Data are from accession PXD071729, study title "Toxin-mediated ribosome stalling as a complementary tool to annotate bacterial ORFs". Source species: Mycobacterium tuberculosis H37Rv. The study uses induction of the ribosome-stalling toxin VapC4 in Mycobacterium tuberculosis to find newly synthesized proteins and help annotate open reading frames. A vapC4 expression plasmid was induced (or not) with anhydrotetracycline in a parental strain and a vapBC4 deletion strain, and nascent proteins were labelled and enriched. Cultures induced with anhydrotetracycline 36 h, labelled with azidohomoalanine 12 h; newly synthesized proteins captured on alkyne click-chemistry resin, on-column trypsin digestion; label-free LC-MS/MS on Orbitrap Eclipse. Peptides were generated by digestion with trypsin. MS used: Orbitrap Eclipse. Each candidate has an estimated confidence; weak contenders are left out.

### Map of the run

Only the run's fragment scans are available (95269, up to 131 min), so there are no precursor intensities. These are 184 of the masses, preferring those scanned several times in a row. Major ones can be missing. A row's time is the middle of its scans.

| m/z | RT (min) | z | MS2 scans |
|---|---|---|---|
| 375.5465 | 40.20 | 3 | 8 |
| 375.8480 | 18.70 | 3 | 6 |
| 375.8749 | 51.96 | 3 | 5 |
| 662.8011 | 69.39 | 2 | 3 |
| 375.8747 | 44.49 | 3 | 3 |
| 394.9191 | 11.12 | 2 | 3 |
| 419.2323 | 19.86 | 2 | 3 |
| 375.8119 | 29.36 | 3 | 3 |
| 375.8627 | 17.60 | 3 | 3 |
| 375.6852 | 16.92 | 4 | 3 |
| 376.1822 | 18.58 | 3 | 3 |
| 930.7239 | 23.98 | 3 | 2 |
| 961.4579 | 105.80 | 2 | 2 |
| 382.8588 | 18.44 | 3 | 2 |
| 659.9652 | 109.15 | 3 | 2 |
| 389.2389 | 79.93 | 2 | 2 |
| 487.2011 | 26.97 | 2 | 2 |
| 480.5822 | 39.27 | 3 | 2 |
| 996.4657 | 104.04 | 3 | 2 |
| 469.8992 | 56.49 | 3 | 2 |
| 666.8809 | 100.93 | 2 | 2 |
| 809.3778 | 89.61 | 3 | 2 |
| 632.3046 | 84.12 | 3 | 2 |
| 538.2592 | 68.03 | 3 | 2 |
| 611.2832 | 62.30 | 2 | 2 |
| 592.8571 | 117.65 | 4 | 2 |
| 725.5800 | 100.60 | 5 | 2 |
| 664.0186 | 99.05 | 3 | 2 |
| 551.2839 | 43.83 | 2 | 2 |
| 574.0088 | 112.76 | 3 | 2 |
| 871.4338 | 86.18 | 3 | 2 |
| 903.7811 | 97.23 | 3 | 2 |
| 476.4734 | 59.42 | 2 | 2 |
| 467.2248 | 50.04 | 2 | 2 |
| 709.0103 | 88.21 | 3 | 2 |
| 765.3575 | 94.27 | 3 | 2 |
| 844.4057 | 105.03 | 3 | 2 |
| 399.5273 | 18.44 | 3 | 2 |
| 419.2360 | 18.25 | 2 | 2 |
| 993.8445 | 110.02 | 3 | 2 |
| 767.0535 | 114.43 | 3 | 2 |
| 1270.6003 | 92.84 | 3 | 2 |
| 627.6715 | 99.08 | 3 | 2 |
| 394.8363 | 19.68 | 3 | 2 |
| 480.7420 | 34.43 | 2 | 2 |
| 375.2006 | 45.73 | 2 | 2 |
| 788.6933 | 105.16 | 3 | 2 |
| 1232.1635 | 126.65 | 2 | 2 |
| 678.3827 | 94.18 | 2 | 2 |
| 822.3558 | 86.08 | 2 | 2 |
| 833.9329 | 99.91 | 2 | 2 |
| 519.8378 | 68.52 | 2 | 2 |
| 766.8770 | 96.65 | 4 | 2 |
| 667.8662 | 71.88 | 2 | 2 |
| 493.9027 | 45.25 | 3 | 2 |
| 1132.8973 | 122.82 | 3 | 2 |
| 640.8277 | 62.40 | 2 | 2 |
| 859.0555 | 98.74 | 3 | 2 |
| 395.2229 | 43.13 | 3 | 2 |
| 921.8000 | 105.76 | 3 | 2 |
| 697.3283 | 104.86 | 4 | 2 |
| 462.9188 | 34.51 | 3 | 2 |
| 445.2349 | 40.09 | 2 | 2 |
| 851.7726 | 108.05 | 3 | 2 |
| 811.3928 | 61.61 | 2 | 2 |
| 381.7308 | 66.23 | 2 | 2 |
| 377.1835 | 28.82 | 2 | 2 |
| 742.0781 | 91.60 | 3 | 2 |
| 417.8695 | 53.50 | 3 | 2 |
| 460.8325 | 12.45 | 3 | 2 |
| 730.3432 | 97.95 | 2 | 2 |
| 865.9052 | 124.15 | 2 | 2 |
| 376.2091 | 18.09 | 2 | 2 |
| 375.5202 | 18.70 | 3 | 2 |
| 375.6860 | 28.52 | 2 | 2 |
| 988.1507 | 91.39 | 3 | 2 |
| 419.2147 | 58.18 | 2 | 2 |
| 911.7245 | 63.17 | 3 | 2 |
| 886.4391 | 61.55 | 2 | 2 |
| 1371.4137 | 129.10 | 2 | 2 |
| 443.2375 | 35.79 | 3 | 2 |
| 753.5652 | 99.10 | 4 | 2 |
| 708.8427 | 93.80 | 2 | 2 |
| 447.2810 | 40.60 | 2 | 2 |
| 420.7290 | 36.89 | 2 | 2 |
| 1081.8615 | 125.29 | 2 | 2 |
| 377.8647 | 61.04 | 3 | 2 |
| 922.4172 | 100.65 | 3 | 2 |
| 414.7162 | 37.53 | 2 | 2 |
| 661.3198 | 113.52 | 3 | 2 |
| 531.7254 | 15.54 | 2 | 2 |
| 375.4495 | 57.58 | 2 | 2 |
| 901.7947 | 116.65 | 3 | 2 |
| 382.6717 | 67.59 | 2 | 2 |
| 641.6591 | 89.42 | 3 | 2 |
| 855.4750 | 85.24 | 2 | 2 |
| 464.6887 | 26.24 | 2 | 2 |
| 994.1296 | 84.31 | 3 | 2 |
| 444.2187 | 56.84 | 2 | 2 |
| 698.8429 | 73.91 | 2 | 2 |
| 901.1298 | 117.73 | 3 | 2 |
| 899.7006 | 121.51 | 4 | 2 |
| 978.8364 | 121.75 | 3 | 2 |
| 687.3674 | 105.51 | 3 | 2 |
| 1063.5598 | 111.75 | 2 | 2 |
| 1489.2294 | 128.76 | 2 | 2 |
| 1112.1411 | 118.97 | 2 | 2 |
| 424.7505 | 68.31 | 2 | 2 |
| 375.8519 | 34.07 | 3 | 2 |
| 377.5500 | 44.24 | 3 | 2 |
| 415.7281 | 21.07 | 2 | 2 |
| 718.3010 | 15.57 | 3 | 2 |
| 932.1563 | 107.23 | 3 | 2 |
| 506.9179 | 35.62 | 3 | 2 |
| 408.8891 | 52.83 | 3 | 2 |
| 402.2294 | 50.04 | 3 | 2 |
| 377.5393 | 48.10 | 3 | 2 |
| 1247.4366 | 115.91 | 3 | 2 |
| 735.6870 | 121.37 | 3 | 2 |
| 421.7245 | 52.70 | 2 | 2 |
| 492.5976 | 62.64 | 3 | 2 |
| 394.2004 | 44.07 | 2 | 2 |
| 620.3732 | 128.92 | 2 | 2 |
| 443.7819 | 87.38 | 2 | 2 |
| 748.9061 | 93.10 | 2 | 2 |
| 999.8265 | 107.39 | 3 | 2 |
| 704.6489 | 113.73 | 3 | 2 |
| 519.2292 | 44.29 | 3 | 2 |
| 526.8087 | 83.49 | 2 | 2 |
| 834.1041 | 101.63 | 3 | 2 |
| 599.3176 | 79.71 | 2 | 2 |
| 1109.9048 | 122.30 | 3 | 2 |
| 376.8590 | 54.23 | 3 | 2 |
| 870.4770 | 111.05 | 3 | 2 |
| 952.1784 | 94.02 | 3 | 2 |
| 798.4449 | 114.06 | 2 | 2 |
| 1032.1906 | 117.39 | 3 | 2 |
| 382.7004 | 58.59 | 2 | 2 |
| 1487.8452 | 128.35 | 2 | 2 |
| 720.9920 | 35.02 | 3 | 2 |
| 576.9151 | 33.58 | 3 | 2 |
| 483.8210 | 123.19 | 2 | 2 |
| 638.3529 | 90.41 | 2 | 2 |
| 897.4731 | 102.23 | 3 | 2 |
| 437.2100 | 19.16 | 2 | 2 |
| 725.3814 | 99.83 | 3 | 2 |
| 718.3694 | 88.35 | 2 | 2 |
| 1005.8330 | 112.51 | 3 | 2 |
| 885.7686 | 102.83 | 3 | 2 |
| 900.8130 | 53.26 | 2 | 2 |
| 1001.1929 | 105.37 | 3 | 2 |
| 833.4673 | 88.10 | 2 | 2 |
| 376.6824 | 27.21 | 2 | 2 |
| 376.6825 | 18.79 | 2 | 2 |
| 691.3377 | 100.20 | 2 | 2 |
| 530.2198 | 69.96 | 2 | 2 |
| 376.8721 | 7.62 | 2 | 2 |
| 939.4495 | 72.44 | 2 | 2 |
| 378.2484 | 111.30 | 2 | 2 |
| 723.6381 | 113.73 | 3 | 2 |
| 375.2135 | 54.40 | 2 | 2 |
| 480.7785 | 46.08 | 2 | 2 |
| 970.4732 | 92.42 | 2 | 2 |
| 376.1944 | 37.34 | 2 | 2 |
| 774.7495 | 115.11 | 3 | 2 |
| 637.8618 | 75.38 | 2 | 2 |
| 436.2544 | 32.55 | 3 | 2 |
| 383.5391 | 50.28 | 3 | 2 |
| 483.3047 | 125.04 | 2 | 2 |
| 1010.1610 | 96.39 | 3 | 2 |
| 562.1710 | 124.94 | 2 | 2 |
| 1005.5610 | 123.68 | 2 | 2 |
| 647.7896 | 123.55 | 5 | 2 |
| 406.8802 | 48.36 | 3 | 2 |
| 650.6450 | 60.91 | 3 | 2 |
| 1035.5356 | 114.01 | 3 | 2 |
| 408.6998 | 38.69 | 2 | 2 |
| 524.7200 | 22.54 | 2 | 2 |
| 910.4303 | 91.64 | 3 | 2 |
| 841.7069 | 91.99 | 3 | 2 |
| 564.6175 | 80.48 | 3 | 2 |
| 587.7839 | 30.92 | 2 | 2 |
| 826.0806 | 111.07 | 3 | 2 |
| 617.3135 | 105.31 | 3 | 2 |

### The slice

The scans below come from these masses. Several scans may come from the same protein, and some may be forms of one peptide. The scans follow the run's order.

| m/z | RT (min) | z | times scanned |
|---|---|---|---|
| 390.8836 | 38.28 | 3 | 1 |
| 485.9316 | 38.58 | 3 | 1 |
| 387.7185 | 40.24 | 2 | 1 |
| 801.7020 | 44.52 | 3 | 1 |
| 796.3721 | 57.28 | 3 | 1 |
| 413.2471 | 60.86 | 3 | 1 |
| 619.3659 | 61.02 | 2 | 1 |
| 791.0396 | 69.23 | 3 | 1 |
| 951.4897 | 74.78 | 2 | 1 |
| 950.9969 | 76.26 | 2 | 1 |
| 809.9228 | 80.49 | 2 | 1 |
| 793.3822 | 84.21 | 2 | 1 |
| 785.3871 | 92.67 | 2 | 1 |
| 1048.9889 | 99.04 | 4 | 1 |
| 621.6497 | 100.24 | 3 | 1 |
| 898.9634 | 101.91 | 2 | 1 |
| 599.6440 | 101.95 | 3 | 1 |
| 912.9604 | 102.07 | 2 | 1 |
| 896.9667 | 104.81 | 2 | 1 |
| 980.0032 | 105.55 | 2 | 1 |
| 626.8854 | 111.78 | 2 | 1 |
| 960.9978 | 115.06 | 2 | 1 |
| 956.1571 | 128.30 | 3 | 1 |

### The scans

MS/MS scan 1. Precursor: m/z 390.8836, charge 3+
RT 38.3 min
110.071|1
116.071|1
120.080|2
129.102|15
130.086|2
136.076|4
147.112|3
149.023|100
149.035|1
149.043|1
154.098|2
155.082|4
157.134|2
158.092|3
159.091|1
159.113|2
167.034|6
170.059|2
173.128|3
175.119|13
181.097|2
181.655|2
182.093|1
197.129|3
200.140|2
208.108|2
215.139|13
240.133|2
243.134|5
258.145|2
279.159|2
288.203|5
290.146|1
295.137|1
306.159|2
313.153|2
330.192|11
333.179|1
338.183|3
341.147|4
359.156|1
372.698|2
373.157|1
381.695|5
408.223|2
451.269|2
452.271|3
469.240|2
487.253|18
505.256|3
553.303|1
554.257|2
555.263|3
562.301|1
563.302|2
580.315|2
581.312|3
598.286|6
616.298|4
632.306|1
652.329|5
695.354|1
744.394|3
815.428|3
Peptide: LELAKEPGGEK
Probability: 0.99
Other possibilities: -
Protein: Biotin-dependent long chain acyl-coenzyme A carboxylase beta4 subunit (accD4, O53578)
Fragment annotation:
y5: 487.253
y1-H2O: 129.102
a2: 215.139
y6-H2O: 598.286
b2: 243.134
y6: 616.298
internal EPGG: 341.147
y8: 815.428
y1: 147.112
y7: 744.394
y1-NH3: 130.086
y5-H2O: 469.240
y7++: 372.698
y8++: 408.223
y2-H2O: 258.145
y3: 333.179

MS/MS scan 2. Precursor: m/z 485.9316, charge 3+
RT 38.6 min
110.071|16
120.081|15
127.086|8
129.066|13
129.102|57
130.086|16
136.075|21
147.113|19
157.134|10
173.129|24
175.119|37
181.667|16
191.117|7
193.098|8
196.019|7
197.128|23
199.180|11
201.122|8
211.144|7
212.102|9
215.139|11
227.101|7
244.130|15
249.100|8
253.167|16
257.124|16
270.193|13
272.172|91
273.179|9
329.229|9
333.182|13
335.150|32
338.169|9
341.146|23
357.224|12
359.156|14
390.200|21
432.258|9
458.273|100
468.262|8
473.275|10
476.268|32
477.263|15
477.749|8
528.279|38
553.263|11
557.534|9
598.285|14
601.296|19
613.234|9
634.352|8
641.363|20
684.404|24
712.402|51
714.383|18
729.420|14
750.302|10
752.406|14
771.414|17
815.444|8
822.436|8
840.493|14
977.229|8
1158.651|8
Relative to scan 1, the neutral mass is about 285.14 Da heavier. Recurring here: scan 1's y1 and y3. Shifted by that mass: scan 1's b2 to 528.279 (b4 here).
Peptide: ERLELAKEPGGEK
Probability: 0.99
Other possibilities: -
Protein: Biotin-dependent long chain acyl-coenzyme A carboxylase beta4 subunit (accD4, O53578)
Fragment annotation:
y1-H2O: 129.102
b6: 712.402
b4: 528.279
b8-H2O++: 476.268
a6: 684.404
internal EPGG: 341.146
y4: 390.200
b5: 641.363
y1: 147.113
y1-NH3: 130.086
y5++: 244.130
b7: 840.493
y6-H2O: 598.285
y3: 333.182
internal PGG: 212.102
b3-H2O++: 191.117

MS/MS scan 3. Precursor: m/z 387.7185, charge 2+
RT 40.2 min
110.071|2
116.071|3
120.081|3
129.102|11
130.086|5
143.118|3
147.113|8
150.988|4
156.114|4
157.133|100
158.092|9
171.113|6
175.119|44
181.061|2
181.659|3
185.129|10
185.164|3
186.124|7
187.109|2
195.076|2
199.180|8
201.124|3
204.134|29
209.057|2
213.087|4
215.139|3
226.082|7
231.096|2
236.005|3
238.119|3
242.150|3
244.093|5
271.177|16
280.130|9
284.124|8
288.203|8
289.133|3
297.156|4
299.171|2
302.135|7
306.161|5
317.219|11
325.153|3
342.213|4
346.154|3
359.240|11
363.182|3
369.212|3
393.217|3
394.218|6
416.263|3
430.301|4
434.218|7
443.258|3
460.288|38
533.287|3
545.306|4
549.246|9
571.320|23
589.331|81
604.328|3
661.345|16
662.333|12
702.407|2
Peptide: IGAVAMGR
Probability: 0.90
Other possibilities: IGAVAGMR (prob. 0.05)
Protein: OXPP cycle protein OpcA (opcA, O06813)
Fragment annotation for the first candidate:
y1: 175.119
y7: 661.345
y1-NH3: 158.092
y4: 434.218
b2: 171.113
a2: 143.118
y6: 604.328
b3: 242.150
y3-NH3: 346.154
y5: 533.287
y3: 363.182

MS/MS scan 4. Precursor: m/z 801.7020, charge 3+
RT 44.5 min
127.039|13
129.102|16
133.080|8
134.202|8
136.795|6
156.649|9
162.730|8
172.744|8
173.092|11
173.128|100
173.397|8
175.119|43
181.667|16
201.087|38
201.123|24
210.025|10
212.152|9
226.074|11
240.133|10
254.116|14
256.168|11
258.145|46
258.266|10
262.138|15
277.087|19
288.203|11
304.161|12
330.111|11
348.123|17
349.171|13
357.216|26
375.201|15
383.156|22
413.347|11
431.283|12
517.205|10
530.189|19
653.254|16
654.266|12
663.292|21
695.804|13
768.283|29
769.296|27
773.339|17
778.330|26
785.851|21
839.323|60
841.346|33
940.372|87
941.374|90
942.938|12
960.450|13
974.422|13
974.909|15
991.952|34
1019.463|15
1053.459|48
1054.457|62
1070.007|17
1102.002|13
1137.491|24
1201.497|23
Peptide: TVGVVANQPM(+15.99)HM(+15.99)SGAIDNEASDK
Probability: 0.90
Other possibilities: -
Protein: Biotin-dependent long chain acyl-coenzyme A carboxylase beta4 subunit (accD4, O53578)
Fragment annotation:
a2: 173.128
b3: 258.145
y7: 778.330
b4: 357.216
b2: 201.123
y6: 663.292
y1-H2O: 129.102
y2: 262.138
y10: 1019.463
y18++: 974.422
y21++: 1102.002
y3: 349.171
y13++: 695.804
internal VGV: 256.168
b3-H2O: 240.133

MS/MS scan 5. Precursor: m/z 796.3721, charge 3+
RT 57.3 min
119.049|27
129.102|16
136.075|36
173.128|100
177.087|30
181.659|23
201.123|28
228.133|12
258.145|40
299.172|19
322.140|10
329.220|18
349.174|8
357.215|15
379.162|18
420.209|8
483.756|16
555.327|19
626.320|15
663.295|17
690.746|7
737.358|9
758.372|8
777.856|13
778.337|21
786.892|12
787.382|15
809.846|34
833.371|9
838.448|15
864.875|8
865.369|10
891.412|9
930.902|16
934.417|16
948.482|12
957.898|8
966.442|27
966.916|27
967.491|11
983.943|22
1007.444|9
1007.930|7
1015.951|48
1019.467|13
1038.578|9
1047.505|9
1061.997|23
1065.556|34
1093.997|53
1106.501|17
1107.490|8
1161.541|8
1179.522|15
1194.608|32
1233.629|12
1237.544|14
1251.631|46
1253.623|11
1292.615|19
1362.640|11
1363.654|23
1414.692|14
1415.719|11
Relative to scan 4, the neutral mass is about 15.99 Da lighter. Recurring here: scan 4's b2, b3, b4, y3, y6 and y10. Moved by the same mass, divided by the ion's charge: that scan's y21++ to 1093.997.
Peptide: TVGVVANQPM(+15.99)HMSGAIDNEASDK
Probability: 0.95
Other possibilities: TVGVVANQPMHM(+15.99)SGAIDNEASDK (prob. 0.05)
Protein: Biotin-dependent long chain acyl-coenzyme A carboxylase beta4 subunit (accD4, O53578)
Fragment annotation for the first candidate:
a2: 173.128
y21++: 1093.997
y19++: 1015.951
b3: 258.145
y15++: 809.846
b2: 201.123
y21-CH4SO++: 1061.997
a4: 329.220
y11: 1106.501
y6: 663.295
y1-H2O: 129.102
y17++: 930.902
b4: 357.215
y12: 1237.544
y10: 1019.467
y16-NH3++: 865.369
y8: 891.412
y19-NH3++: 1007.444
y3: 349.174
y4: 420.209
y16-H2O++: 864.875
y18-NH3++: 957.898
Probably mixed in: EAVVRPADQVEGYTG (2+), giving y2 177.087, b5 555.327, b8 838.448, b11 1194.608, b12 1251.631, b13 1414.692

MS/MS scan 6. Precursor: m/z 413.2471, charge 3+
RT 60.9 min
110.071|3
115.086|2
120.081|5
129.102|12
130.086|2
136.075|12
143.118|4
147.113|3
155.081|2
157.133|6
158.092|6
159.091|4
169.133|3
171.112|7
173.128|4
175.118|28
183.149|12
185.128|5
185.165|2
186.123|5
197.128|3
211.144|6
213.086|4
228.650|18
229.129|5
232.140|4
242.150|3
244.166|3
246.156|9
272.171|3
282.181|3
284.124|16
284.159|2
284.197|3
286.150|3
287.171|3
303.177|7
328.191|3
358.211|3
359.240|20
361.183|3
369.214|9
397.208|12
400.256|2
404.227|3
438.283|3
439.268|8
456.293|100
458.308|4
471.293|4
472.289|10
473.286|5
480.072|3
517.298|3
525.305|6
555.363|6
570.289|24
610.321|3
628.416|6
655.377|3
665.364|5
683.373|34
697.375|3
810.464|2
Peptide: TGKPDALVPLAR
Probability: 0.99
Other possibilities: -
Protein: OXPP cycle protein OpcA (opcA, O06813)
Fragment annotation:
y4: 456.293
b7: 683.373
y1: 175.118
b6: 570.289
y3: 359.240
y4++: 228.650
internal PDA: 284.124
internal PDAL: 397.208
internal PL-CO: 183.149
y2: 246.156
y4-NH3: 439.268
y5: 555.363
y1-NH3: 158.092
internal AL-CO: 157.133
internal PL: 211.144
y2-NH3: 229.129
internal AL: 185.128
internal GK: 186.123
b7-H2O: 665.364
internal PD: 213.086
internal PLA: 282.181
internal ALV: 284.197
internal VP: 197.128
internal VP-CO: 169.133
a7: 655.377
y4-H2O: 438.283
b3: 287.171

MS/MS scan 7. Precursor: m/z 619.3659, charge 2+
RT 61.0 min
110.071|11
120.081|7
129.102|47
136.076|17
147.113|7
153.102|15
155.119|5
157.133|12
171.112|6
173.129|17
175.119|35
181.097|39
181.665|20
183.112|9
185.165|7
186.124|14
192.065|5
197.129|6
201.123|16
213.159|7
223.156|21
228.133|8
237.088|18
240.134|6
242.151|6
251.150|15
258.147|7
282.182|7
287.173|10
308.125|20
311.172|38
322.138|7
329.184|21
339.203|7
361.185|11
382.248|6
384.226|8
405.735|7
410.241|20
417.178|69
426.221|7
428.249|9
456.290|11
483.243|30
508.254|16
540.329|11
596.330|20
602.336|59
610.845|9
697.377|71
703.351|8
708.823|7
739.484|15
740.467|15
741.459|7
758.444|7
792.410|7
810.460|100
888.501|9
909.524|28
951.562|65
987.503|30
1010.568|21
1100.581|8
The same neutral mass as scan 6, in a different charge state and at about the same time. The peaks in common include that scan's b3, y1 and y4.
Peptide: TGKPDALVPLAR
Probability: 0.90
Other possibilities: -
Protein: OXPP cycle protein OpcA (opcA, O06813)
Fragment annotation:
y9: 951.562
y1: 175.119
y7: 739.484
y10++: 540.329
y4: 456.290
b3: 287.173
precursor-NH3++: 610.845
b4: 384.226
Probably mixed in: AGVTVITLGNHR (2+), giving b3 228.133, b4 329.184, y3 426.221, b5 428.249, y4 483.243, y5 596.330, y6 697.377, y7 810.460, y8 909.524, y9 1010.568

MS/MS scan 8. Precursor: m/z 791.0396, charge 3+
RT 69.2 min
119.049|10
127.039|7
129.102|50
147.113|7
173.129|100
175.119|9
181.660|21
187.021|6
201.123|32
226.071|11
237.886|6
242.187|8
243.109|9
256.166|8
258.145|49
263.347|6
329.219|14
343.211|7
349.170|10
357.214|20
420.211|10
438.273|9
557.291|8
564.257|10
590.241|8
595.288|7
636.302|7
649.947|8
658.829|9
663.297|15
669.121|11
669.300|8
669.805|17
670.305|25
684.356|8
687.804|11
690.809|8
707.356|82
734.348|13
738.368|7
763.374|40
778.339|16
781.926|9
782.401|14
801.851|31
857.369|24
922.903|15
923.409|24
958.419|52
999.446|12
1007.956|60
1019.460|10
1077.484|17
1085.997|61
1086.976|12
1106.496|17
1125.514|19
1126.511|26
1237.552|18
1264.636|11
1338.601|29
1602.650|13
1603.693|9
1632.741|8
Against scan 5, the neutral mass is about 16.00 Da lighter. Recurring here: scan 5's b3, b4, y3, y4, y6, y10, y11 and y12. Shifted by that mass, divided by the ion's charge: scan 5's y15++ to 801.851, y17++ to 922.903, y19++ to 1007.956, y21++ to 1085.997.
Peptide: TVGVVANQPMHMSGAIDNEASDK
Probability: 0.99
Other possibilities: -
Protein: Biotin-dependent long chain acyl-coenzyme A carboxylase beta4 subunit (accD4, O53578)
Fragment annotation:
a2: 173.129
y21++: 1085.997
y19++: 1007.956
y18++: 958.419
y1-H2O: 129.102
b3: 258.145
b2: 201.123
y15++: 801.851
y17++ iso1: 923.409
y16-NH3++: 857.369
b4: 357.214
y12: 1237.552
y21-NH3++: 1077.484
y11: 1106.496
y6: 663.297
y17++: 922.903
a4: 329.219
y19-NH3++: 999.446
y13++: 687.804
y4: 420.211
y10: 1019.460
y3: 349.170
internal NQ: 243.109
b5-H2O: 438.273
internal VGV: 256.166
y1: 147.113

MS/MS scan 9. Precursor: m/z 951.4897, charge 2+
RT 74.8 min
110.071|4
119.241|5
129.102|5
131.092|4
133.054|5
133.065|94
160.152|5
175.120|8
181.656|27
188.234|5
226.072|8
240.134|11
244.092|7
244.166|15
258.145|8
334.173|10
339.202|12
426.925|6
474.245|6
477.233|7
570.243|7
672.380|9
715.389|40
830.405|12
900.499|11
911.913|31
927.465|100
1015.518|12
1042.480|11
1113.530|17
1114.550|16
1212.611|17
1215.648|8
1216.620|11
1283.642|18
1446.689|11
Peptide: VGTVVYAVADPN(+0.98)GIAGGGAGR
Probability: 0.99
Other possibilities: -
Protein: Riboflavin biosynthesis protein RibD (ribD, P9WPH1)
Fragment annotation:
y11: 927.465
y9: 715.389
y15: 1283.642
y13: 1113.530
y14: 1212.611
b4-H2O: 339.202
y10: 830.405
y12: 1042.480
y16: 1446.689
b3-H2O: 240.134
b7-H2O: 672.380
y1: 175.120
b3: 258.145
y6: 474.245
a2: 129.102

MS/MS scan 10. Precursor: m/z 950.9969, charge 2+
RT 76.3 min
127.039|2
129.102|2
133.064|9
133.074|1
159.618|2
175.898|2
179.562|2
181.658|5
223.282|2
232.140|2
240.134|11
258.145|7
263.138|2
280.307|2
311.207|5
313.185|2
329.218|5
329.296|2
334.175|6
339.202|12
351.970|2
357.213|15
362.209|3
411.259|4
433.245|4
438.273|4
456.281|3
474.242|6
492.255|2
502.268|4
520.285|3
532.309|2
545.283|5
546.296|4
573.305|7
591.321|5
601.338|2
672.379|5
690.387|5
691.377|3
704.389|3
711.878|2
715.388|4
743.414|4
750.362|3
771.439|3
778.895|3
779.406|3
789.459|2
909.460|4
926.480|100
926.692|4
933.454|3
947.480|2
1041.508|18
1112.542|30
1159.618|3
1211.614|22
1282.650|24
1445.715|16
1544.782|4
Relative to scan 9, this peptide measures about 0.99 Da lighter. The peaks in common include that scan's b3, y6 and y9. Moved by the same mass: scan 9's y11 to 926.480, y12 to 1041.508, y13 to 1112.542, y14 to 1211.614, y15 to 1282.650.
Peptide: VGTVVYAVADPNGIAGGGAGR
Probability: 0.99
Other possibilities: -
Protein: Riboflavin biosynthesis protein RibD (ribD, P9WPH1)
Fragment annotation:
y11: 926.480
y13: 1112.542
y15: 1282.650
y14: 1211.614
y12: 1041.508
y16: 1445.715
b4: 357.213
b4-H2O: 339.202
b3-H2O: 240.134
b3: 258.145
y6: 474.242
internal VYA: 334.175
y7: 545.283
a4: 329.218
b7: 690.387
internal VVYA: 433.245
b5-H2O: 438.273
y9: 715.388
y11-NH3: 909.460
y17: 1544.782
b8-H2O: 771.439
b5: 456.281
internal VVY: 362.209
a2: 129.102
b8: 789.459
internal VY: 263.138
b6-H2O: 601.338
y2: 232.140

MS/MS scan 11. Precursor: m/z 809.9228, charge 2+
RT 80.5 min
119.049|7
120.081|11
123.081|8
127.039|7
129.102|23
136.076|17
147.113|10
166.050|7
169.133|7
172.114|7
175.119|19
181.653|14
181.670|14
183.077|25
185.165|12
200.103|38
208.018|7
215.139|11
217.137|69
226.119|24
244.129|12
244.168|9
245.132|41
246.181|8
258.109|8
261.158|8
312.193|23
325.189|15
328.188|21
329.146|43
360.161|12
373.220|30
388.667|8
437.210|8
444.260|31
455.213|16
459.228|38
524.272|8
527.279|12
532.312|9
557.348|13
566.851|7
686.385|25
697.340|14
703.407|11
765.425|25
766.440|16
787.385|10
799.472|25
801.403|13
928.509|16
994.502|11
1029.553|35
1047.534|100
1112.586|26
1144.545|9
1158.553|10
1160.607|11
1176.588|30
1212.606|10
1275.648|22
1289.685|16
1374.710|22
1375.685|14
Peptide: MIVDLPDTTTTAVNK
Probability: 0.99
Other possibilities: -
Protein: OXPP cycle protein OpcA (opcA, O06813)
Fragment annotation:
y10: 1047.534
a2: 217.137
b2: 245.132
b4: 459.228
y1-H2O: 129.102
y13: 1374.710
y12: 1275.648
internal IVD: 328.188
precursor-NH3++: 801.403
y2-NH3: 244.129
y11: 1160.607
y1: 147.113
y5: 532.312
y2: 261.158
y10++: 524.272
Probably mixed in: AQEIM(+15.99)TELEIAPTR (2+), giving y1 175.119, b2 200.103, b3 329.146, y3 373.220, y4 444.260, y6 686.385, y7 799.472, y8 928.509, y9 1029.553, y10 1176.588, y11 1289.685

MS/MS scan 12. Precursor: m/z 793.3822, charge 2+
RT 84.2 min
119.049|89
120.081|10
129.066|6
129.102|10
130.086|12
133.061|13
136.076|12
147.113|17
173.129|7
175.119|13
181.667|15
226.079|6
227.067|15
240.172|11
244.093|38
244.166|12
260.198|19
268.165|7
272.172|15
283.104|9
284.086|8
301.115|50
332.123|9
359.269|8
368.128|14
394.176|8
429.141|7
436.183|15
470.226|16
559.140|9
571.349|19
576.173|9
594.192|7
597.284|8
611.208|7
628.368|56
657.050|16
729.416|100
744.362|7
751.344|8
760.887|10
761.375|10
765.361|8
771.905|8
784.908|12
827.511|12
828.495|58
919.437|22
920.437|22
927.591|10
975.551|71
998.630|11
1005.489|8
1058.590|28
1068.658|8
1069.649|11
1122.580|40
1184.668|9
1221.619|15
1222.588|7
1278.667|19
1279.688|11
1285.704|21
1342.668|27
Peptide: DQGYM(+15.99)FVTGPDVIK
Probability: 0.99
Other possibilities: -
Protein: Biotin-dependent long chain acyl-coenzyme A carboxylase beta4 subunit (accD4, O53578)
Fragment annotation:
y7: 729.416
y9: 975.551
y6: 628.368
b3: 301.115
y10: 1122.580
b2: 244.093
y10-CH4SO: 1058.590
y12: 1342.668
y5: 571.349
y12-CH4SO: 1278.667
y2: 260.198
y1: 147.113
b2-NH3: 227.067
internal GYM(+15.99): 368.128
imm(Y): 136.076
y1-NH3: 130.086
imm(F): 120.081
y1-H2O: 129.102
b3-H2O: 283.104
y3: 359.269
b3-NH3: 284.086
b5: 611.208
b5-NH3: 594.192

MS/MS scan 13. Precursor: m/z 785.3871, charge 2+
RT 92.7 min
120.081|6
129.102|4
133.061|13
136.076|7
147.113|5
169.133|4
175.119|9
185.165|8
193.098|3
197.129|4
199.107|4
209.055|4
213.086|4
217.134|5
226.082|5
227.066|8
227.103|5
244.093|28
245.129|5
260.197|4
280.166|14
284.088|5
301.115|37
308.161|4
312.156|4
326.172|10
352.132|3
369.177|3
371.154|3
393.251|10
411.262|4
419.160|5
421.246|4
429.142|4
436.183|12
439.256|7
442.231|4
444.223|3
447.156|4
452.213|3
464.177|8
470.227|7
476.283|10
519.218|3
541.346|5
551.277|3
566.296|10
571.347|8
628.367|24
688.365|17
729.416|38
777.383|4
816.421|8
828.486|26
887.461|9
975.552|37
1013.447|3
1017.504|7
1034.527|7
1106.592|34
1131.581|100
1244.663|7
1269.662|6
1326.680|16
Compared with scan 12, this peptide measures about 15.99 Da lighter. The peaks in common include that scan's b2, b3, y1, y2, y5, y6, y7 and y9. Shifted by that mass: that scan's y10 to 1106.592, y12 to 1326.680.
Peptide: DQGYMFVTGPDVIK
Probability: 0.99
Other possibilities: -
Protein: Biotin-dependent long chain acyl-coenzyme A carboxylase beta4 subunit (accD4, O53578)
Fragment annotation:
y7: 729.416
b3: 301.115
y9: 975.552
y10: 1106.592
b2: 244.093
y8: 828.486
y6: 628.367
y12: 1326.680
a4: 436.183
y5: 571.347
b2-NH3: 227.066
b4: 464.177
imm(Y): 136.076
imm(F): 120.081
y11: 1269.662
b3-NH3: 284.088
b2-H2O: 226.082
y1: 147.113
y2: 260.197
y1-H2O: 129.102
b4-NH3: 447.156
internal PD: 213.086
internal PDV: 312.156
internal TGPD: 371.154
internal GPDV: 369.177
internal GYM: 352.132
Probably mixed in: EPVIPFAQPDSLTR (2+), giving y1 175.119, b2 227.103, b3 326.172, b4 439.256, y4 476.283, y6 688.365, y7 816.421, y8 887.461, y9 1034.527, y10 1131.581, y11 1244.663

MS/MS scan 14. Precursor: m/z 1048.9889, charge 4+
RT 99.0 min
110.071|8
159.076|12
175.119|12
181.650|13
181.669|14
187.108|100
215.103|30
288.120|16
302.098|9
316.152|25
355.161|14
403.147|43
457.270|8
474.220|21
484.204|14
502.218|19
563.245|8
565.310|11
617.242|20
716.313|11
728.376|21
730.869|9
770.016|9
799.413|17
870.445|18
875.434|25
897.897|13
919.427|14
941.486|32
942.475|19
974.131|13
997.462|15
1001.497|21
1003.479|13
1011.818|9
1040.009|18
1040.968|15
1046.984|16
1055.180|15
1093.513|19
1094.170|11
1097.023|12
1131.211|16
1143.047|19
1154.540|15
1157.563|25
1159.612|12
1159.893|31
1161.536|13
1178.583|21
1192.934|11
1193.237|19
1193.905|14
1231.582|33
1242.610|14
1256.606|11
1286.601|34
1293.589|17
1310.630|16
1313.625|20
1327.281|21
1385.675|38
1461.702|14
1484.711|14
Peptide: DVTGEDVSLDELGGADHQASYGNIHQVVESEAAAYQYVR
Probability: 0.99
Other possibilities: -
Protein: Biotin-dependent long chain acyl-coenzyme A carboxylase beta4 subunit (accD4, O53578)
Fragment annotation:
a2: 187.108
internal TGED: 403.147
y12: 1385.675
y11: 1286.601
y8: 941.486
y32+++: 1159.893
b2: 215.103
b3: 316.152
y15++: 875.434
y10: 1157.563
a5: 474.220
y5: 728.376
b6: 617.242
b5: 502.218
y7: 870.445
y6: 799.413
internal TGE: 288.120
y23++: 1310.630
b5-H2O: 484.204
b4-H2O: 355.161
y27+++: 974.131
y1: 175.119
internal TG: 159.076
y4: 565.310
b7: 716.313
internal GED: 302.098
y28+++: 1011.818
imm(H): 110.071

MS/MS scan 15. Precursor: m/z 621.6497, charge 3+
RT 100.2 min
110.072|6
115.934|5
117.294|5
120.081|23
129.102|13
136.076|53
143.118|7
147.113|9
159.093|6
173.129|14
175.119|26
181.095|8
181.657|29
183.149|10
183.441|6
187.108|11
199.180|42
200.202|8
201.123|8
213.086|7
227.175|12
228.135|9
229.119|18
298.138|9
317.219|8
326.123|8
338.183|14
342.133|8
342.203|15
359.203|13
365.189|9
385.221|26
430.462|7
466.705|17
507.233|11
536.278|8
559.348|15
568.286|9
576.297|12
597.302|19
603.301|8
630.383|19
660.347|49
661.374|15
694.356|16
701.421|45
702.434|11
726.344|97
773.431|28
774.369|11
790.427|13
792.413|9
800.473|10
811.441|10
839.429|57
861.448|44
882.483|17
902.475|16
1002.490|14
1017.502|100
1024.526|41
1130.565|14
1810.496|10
Peptide: RLDPDEIYC(+57.02)AALEGIK
Probability: 0.99
Other possibilities: -
Protein: OXPP cycle protein OpcA (opcA, O06813)
Fragment annotation:
b6: 726.344
b7: 839.429
imm(Y): 136.076
y7: 701.421
y8: 861.448
y9: 1024.526
b3: 385.221
y6: 630.383
b5: 597.302
y5: 559.348
b8: 1002.490
y1-H2O: 129.102
y1: 147.113
y3: 317.219
internal PDE: 342.133
Probably mixed in: LLDELGLWER (2+), giving y1 175.119, b2 227.175, b3 342.203, y5 660.347, y6 773.431, y7 902.475, y8 1017.502

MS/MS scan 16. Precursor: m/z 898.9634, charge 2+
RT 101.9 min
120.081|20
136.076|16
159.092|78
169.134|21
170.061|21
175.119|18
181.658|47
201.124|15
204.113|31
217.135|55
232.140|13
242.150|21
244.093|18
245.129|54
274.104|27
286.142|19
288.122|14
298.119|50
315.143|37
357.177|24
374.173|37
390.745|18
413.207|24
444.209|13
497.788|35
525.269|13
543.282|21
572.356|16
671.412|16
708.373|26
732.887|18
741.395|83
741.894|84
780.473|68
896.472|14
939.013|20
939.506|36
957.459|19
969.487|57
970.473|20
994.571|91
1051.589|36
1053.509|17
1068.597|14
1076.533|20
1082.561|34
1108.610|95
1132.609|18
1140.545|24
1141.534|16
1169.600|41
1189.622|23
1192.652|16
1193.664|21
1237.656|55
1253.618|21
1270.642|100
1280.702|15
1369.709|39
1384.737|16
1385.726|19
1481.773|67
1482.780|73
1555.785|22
Peptide: IQDAVTSLAW(+3.99)YAELGR
Probability: 0.85
Other possibilities: -
Protein: Biotin-dependent long chain acyl-coenzyme A carboxylase beta4 subunit (accD4, O53578)
Fragment annotation:
y11: 1270.642
imm(W): 159.092
y8: 969.487
y10: 1169.600
y12: 1369.709
y9: 1082.561
y6: 708.373
b3: 357.177
y14: 1555.785
b2: 242.150
y11-NH3: 1253.618
y1: 175.119
imm(Y): 136.076
y2: 232.140
Probably mixed in: WQPFEGGPPEVAAALAR (2+), giving b2 315.143, y10 994.571, y11 1051.589, y12 1108.610, y13 1237.656, y15 1481.773

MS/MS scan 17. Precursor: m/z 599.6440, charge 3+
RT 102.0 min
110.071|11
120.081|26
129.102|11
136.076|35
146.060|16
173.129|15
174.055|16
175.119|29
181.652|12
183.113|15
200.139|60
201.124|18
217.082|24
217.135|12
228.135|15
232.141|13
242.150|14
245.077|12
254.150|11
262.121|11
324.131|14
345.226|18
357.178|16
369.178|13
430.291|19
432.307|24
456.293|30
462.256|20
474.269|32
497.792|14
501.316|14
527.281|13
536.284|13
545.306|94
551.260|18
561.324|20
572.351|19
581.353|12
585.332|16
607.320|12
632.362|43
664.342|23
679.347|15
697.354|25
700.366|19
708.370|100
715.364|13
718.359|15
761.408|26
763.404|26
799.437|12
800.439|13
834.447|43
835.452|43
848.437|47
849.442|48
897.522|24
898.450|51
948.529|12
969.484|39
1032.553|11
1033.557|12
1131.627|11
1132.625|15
The same neutral mass as scan 16, in a different charge state and at about the same time. Shared peaks include that scan's b2, b3, y1, y2, y6 and y8.
Peptide: IQDAVTSLAW(+3.99)YAELGR
Probability: 0.90
Other possibilities: -
Protein: Biotin-dependent long chain acyl-coenzyme A carboxylase beta4 subunit (accD4, O53578)
Fragment annotation:
y6: 708.370
y5: 545.306
y7: 898.450
y8: 969.484
imm(Y): 136.076
y4: 474.269
y1: 175.119
b7-H2O: 697.354
y3: 345.226
b3: 357.178
b2: 242.150
b7: 715.364
y2: 232.141
b5: 527.281

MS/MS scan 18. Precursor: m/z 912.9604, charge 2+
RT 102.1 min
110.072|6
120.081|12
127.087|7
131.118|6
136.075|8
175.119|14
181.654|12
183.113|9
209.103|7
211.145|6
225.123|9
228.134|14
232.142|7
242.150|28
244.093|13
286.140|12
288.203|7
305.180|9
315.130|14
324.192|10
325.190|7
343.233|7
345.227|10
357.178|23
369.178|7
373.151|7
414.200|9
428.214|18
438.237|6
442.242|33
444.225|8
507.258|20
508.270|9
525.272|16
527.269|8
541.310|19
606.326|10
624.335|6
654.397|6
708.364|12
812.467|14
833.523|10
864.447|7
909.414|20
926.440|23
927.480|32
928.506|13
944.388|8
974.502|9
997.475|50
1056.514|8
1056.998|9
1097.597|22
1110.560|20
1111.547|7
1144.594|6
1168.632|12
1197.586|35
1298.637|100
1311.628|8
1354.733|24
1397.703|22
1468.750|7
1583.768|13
Relative to scan 16, the neutral mass is about 27.99 Da heavier. Recurring here: that scan's b2, b3, y1, y2 and y6. Shifted by that mass: that scan's y8 to 997.475, y9 to 1110.560, y10 to 1197.586, y11 to 1298.637, y12 to 1397.703.
Peptide: IQDAVTSLAW(+31.99)YAELGR
Probability: 0.90
Other possibilities: -
Protein: Biotin-dependent long chain acyl-coenzyme A carboxylase beta4 subunit (accD4, O53578)
Fragment annotation:
y11: 1298.637
y8: 997.475
y10: 1197.586
b2: 242.150
b3: 357.178
y7: 926.440
y12: 1397.703
y7-NH3: 909.414
y9: 1110.560
b4: 428.214
internal QDA: 315.130
y1: 175.119
internal QD: 244.093
y14: 1583.768
y6: 708.364
internal DAV: 286.140
y3: 345.227
internal QDAV: 414.200
b2-NH3: 225.123
imm(Y): 136.075
y13: 1468.750
y2: 232.142

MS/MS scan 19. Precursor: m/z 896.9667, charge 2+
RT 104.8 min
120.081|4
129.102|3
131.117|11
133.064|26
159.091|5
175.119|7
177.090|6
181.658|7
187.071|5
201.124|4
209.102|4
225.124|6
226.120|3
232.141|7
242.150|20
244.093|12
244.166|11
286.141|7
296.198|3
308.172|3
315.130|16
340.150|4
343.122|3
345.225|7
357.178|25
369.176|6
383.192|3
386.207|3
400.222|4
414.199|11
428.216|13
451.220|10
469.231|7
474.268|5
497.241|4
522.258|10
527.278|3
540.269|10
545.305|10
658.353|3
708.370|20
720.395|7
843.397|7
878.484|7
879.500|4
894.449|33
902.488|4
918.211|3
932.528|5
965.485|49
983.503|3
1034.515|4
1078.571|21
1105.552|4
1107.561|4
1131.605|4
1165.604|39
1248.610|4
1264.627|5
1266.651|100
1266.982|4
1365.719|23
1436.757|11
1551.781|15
Compared with scan 17, this peptide measures about 3.99 Da lighter. Shared peaks include scan 17's b3, b5, y1, y2, y3, y4, y5 and y6. Moved by the same mass: that scan's y7 to 894.449, y8 to 965.485.
Peptide: IQDAVTSLAWYAELGR
Probability: 0.99
Other possibilities: -
Protein: Biotin-dependent long chain acyl-coenzyme A carboxylase beta4 subunit (accD4, O53578)
Fragment annotation:
y11: 1266.651
y8: 965.485
y10: 1165.604
y7: 894.449
b3: 357.178
y12: 1365.719
y9: 1078.571
b2: 242.150
y6: 708.370
internal QDA: 315.130
y14: 1551.781
b4: 428.216
internal QD: 244.093
y13: 1436.757
internal QDAV: 414.199
y5: 545.305
internal DAV: 286.141
y3: 345.225
y2: 232.141
y1: 175.119
b2-NH3: 225.124
imm(W): 159.091
y4: 474.268
internal DA: 187.071
internal VT: 201.124
b3-NH3: 340.150
a4: 400.222
b5: 527.278

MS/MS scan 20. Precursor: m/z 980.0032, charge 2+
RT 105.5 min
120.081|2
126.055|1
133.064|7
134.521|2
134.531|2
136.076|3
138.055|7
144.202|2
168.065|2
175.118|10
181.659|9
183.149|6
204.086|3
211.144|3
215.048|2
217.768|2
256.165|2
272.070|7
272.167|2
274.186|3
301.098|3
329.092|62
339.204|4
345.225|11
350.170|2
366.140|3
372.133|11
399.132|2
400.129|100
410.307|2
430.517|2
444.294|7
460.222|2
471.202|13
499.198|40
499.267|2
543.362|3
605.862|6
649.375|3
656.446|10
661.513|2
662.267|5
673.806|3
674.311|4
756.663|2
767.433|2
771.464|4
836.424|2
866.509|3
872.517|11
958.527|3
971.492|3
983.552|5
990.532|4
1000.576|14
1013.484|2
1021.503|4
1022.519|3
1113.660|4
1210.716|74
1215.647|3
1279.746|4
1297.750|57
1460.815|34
Peptide: C(+39.99)AGGAVYSPIQTDLVVAVR
Probability: 0.75
Other possibilities: -
Protein: Biotin-dependent long chain acyl-coenzyme A carboxylase beta4 subunit (accD4, O53578), if the peptide is right
Fragment annotation:
b5: 400.129
y11: 1210.716
b4: 329.092
y12: 1297.750
b6: 499.198
y13: 1460.815
y9: 1000.576
a6: 471.202
y8: 872.517
a5: 372.133
y3: 345.225
y6: 656.446
y1: 175.118
b3: 272.070
y4: 444.294
internal PI-CO: 183.149
y11++: 605.862
b7: 662.267
y9-NH3: 983.552
y7: 771.464
y10: 1113.660
y12-H2O: 1279.746
internal PIQ: 339.204
imm(Y): 136.076
y5: 543.362
y12++: 649.375
y2: 274.186
a4: 301.098
internal PI: 211.144
precursor-NH3++: 971.492
internal VYS: 350.170
b2: 215.048

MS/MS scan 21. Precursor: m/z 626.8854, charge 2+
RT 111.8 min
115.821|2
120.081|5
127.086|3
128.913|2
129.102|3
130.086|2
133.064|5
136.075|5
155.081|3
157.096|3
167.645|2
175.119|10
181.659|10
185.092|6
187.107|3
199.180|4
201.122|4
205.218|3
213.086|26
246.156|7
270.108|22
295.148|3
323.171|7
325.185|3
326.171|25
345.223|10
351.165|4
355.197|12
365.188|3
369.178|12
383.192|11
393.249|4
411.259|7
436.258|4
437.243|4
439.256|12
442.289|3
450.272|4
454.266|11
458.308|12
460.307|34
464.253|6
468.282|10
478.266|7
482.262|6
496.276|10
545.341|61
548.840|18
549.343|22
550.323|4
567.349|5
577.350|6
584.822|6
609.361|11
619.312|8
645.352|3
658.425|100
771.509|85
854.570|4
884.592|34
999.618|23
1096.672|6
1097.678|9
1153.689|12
Peptide: VGPDLLLSLVAR
Probability: 0.99
Other possibilities: -
Protein: Riboflavin biosynthesis protein RibD (ribD, P9WPH1)
Fragment annotation:
y6: 658.425
y7: 771.509
y5: 545.341
y8: 884.592
internal PD: 213.086
internal PDL: 326.171
y9: 999.618
y10++ iso1: 549.343
internal GPD: 270.108
y10++: 548.840
internal PDLL: 439.256
y4: 458.308
y11: 1153.689
b4: 369.178
internal GPDL: 383.192
a5: 454.266
y1: 175.119
y3: 345.223
y2: 246.156
b5: 482.262
internal PD-CO: 185.092
y10: 1096.672
y11++: 577.350
b5-H2O: 464.253
b4-H2O: 351.165
internal LS: 201.122
a2: 129.102
b2: 157.096
internal GP: 155.081
internal GP-CO: 127.086

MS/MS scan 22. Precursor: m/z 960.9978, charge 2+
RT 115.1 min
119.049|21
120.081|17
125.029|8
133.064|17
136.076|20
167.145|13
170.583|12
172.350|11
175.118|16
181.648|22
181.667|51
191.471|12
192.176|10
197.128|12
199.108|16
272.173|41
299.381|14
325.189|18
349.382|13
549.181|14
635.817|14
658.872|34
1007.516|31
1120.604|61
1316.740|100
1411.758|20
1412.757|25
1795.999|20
Peptide: none found

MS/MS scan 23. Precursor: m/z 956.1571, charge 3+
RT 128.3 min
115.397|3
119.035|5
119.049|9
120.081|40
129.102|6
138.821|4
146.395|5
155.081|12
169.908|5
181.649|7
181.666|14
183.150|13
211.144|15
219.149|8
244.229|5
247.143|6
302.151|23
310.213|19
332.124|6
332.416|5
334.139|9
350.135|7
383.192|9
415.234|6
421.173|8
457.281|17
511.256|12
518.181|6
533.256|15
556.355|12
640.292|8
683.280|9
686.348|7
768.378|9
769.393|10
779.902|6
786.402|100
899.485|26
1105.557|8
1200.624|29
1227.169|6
Peptide: FSDAFDIPLVFVVDTPGFLPGVEQEK
Probability: 0.90
Other possibilities: -
Protein: Biotin-dependent long chain acyl-coenzyme A carboxylase beta4 subunit (accD4, O53578)
Fragment annotation:
y7: 786.402
imm(F): 120.081
y11: 1200.624
y8: 899.485
internal PGF: 302.151
internal PLV: 310.213
internal PLVF: 457.281
internal IP: 211.144
y4: 533.256
internal IP-CO: 183.150
internal PG: 155.081
internal PGVE: 383.192
internal DAF: 334.139
internal VF-CO: 219.149
b10: 1105.557
b4: 421.173
internal PGVEQE: 640.292
b3: 350.135
internal VF: 247.143
y1-H2O: 129.102
internal PGFL: 415.234
b3-H2O: 332.124

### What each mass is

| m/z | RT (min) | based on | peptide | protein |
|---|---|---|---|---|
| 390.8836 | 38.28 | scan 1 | LELAKEPGGEK | accD4 |
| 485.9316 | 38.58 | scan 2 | ERLELAKEPGGEK | accD4 |
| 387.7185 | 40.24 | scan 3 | IGAVAMGR | opcA |
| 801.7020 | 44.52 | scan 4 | TVGVVANQPM(+15.99)HM(+15.99)SGAIDNEASDK | accD4 |
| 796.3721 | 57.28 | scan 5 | TVGVVANQPM(+15.99)HMSGAIDNEASDK (site uncertain) | accD4 |
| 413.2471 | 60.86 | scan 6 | TGKPDALVPLAR | opcA |
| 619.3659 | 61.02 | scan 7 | TGKPDALVPLAR | opcA |
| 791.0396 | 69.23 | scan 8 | TVGVVANQPMHMSGAIDNEASDK | accD4 |
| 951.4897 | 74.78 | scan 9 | VGTVVYAVADPN(+0.98)GIAGGGAGR | ribD |
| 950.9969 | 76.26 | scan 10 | VGTVVYAVADPNGIAGGGAGR | ribD |
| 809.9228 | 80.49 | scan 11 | MIVDLPDTTTTAVNK | opcA |
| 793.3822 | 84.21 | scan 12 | DQGYM(+15.99)FVTGPDVIK | accD4 |
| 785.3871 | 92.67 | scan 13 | DQGYMFVTGPDVIK | accD4 |
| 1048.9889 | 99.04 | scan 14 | DVTGEDVSLDELGGADHQASYGNIHQVVESEAAAYQYVR | accD4 |
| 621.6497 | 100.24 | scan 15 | RLDPDEIYC(+57.02)AALEGIK | opcA |
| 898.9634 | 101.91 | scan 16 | IQDAVTSLAW(+3.99)YAELGR | accD4 |
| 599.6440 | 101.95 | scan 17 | IQDAVTSLAW(+3.99)YAELGR | accD4 |
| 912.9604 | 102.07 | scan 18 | IQDAVTSLAW(+31.99)YAELGR | accD4 |
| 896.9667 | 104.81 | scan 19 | IQDAVTSLAWYAELGR | accD4 |
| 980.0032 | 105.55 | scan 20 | C(+39.99)AGGAVYSPIQTDLVVAVR (uncertain) | accD4, if the peptide is right |
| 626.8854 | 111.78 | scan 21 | VGPDLLLSLVAR | ribD |
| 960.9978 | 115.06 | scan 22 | unlabelled | - |
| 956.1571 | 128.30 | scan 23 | FSDAFDIPLVFVVDTPGFLPGVEQEK | accD4 |

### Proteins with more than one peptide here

- Scans 1, 2, 4, 5, 8, 12, 13, 14, 16, 17, 18, 19 and 23: 7 peptides of Biotin-dependent long chain acyl-coenzyme A carboxylase beta4 subunit (accD4, O53578). These scans cover residues 20-32, 138-153, 191-243, 324-346 and 353-378 of its 522 residues. Scan 20 may belong here too.
- Scans 3, 6, 7, 11 and 15: 4 peptides of OXPP cycle protein OpcA (opcA, O06813). These scans cover residues 1-15, 24-31, 259-270 and 283-298 of its 303 residues.
- Scans 9, 10 and 21: 2 peptides of Riboflavin biosynthesis protein RibD (ribD, P9WPH1). These scans cover residues 100-120 and 328-339 of its 339 residues.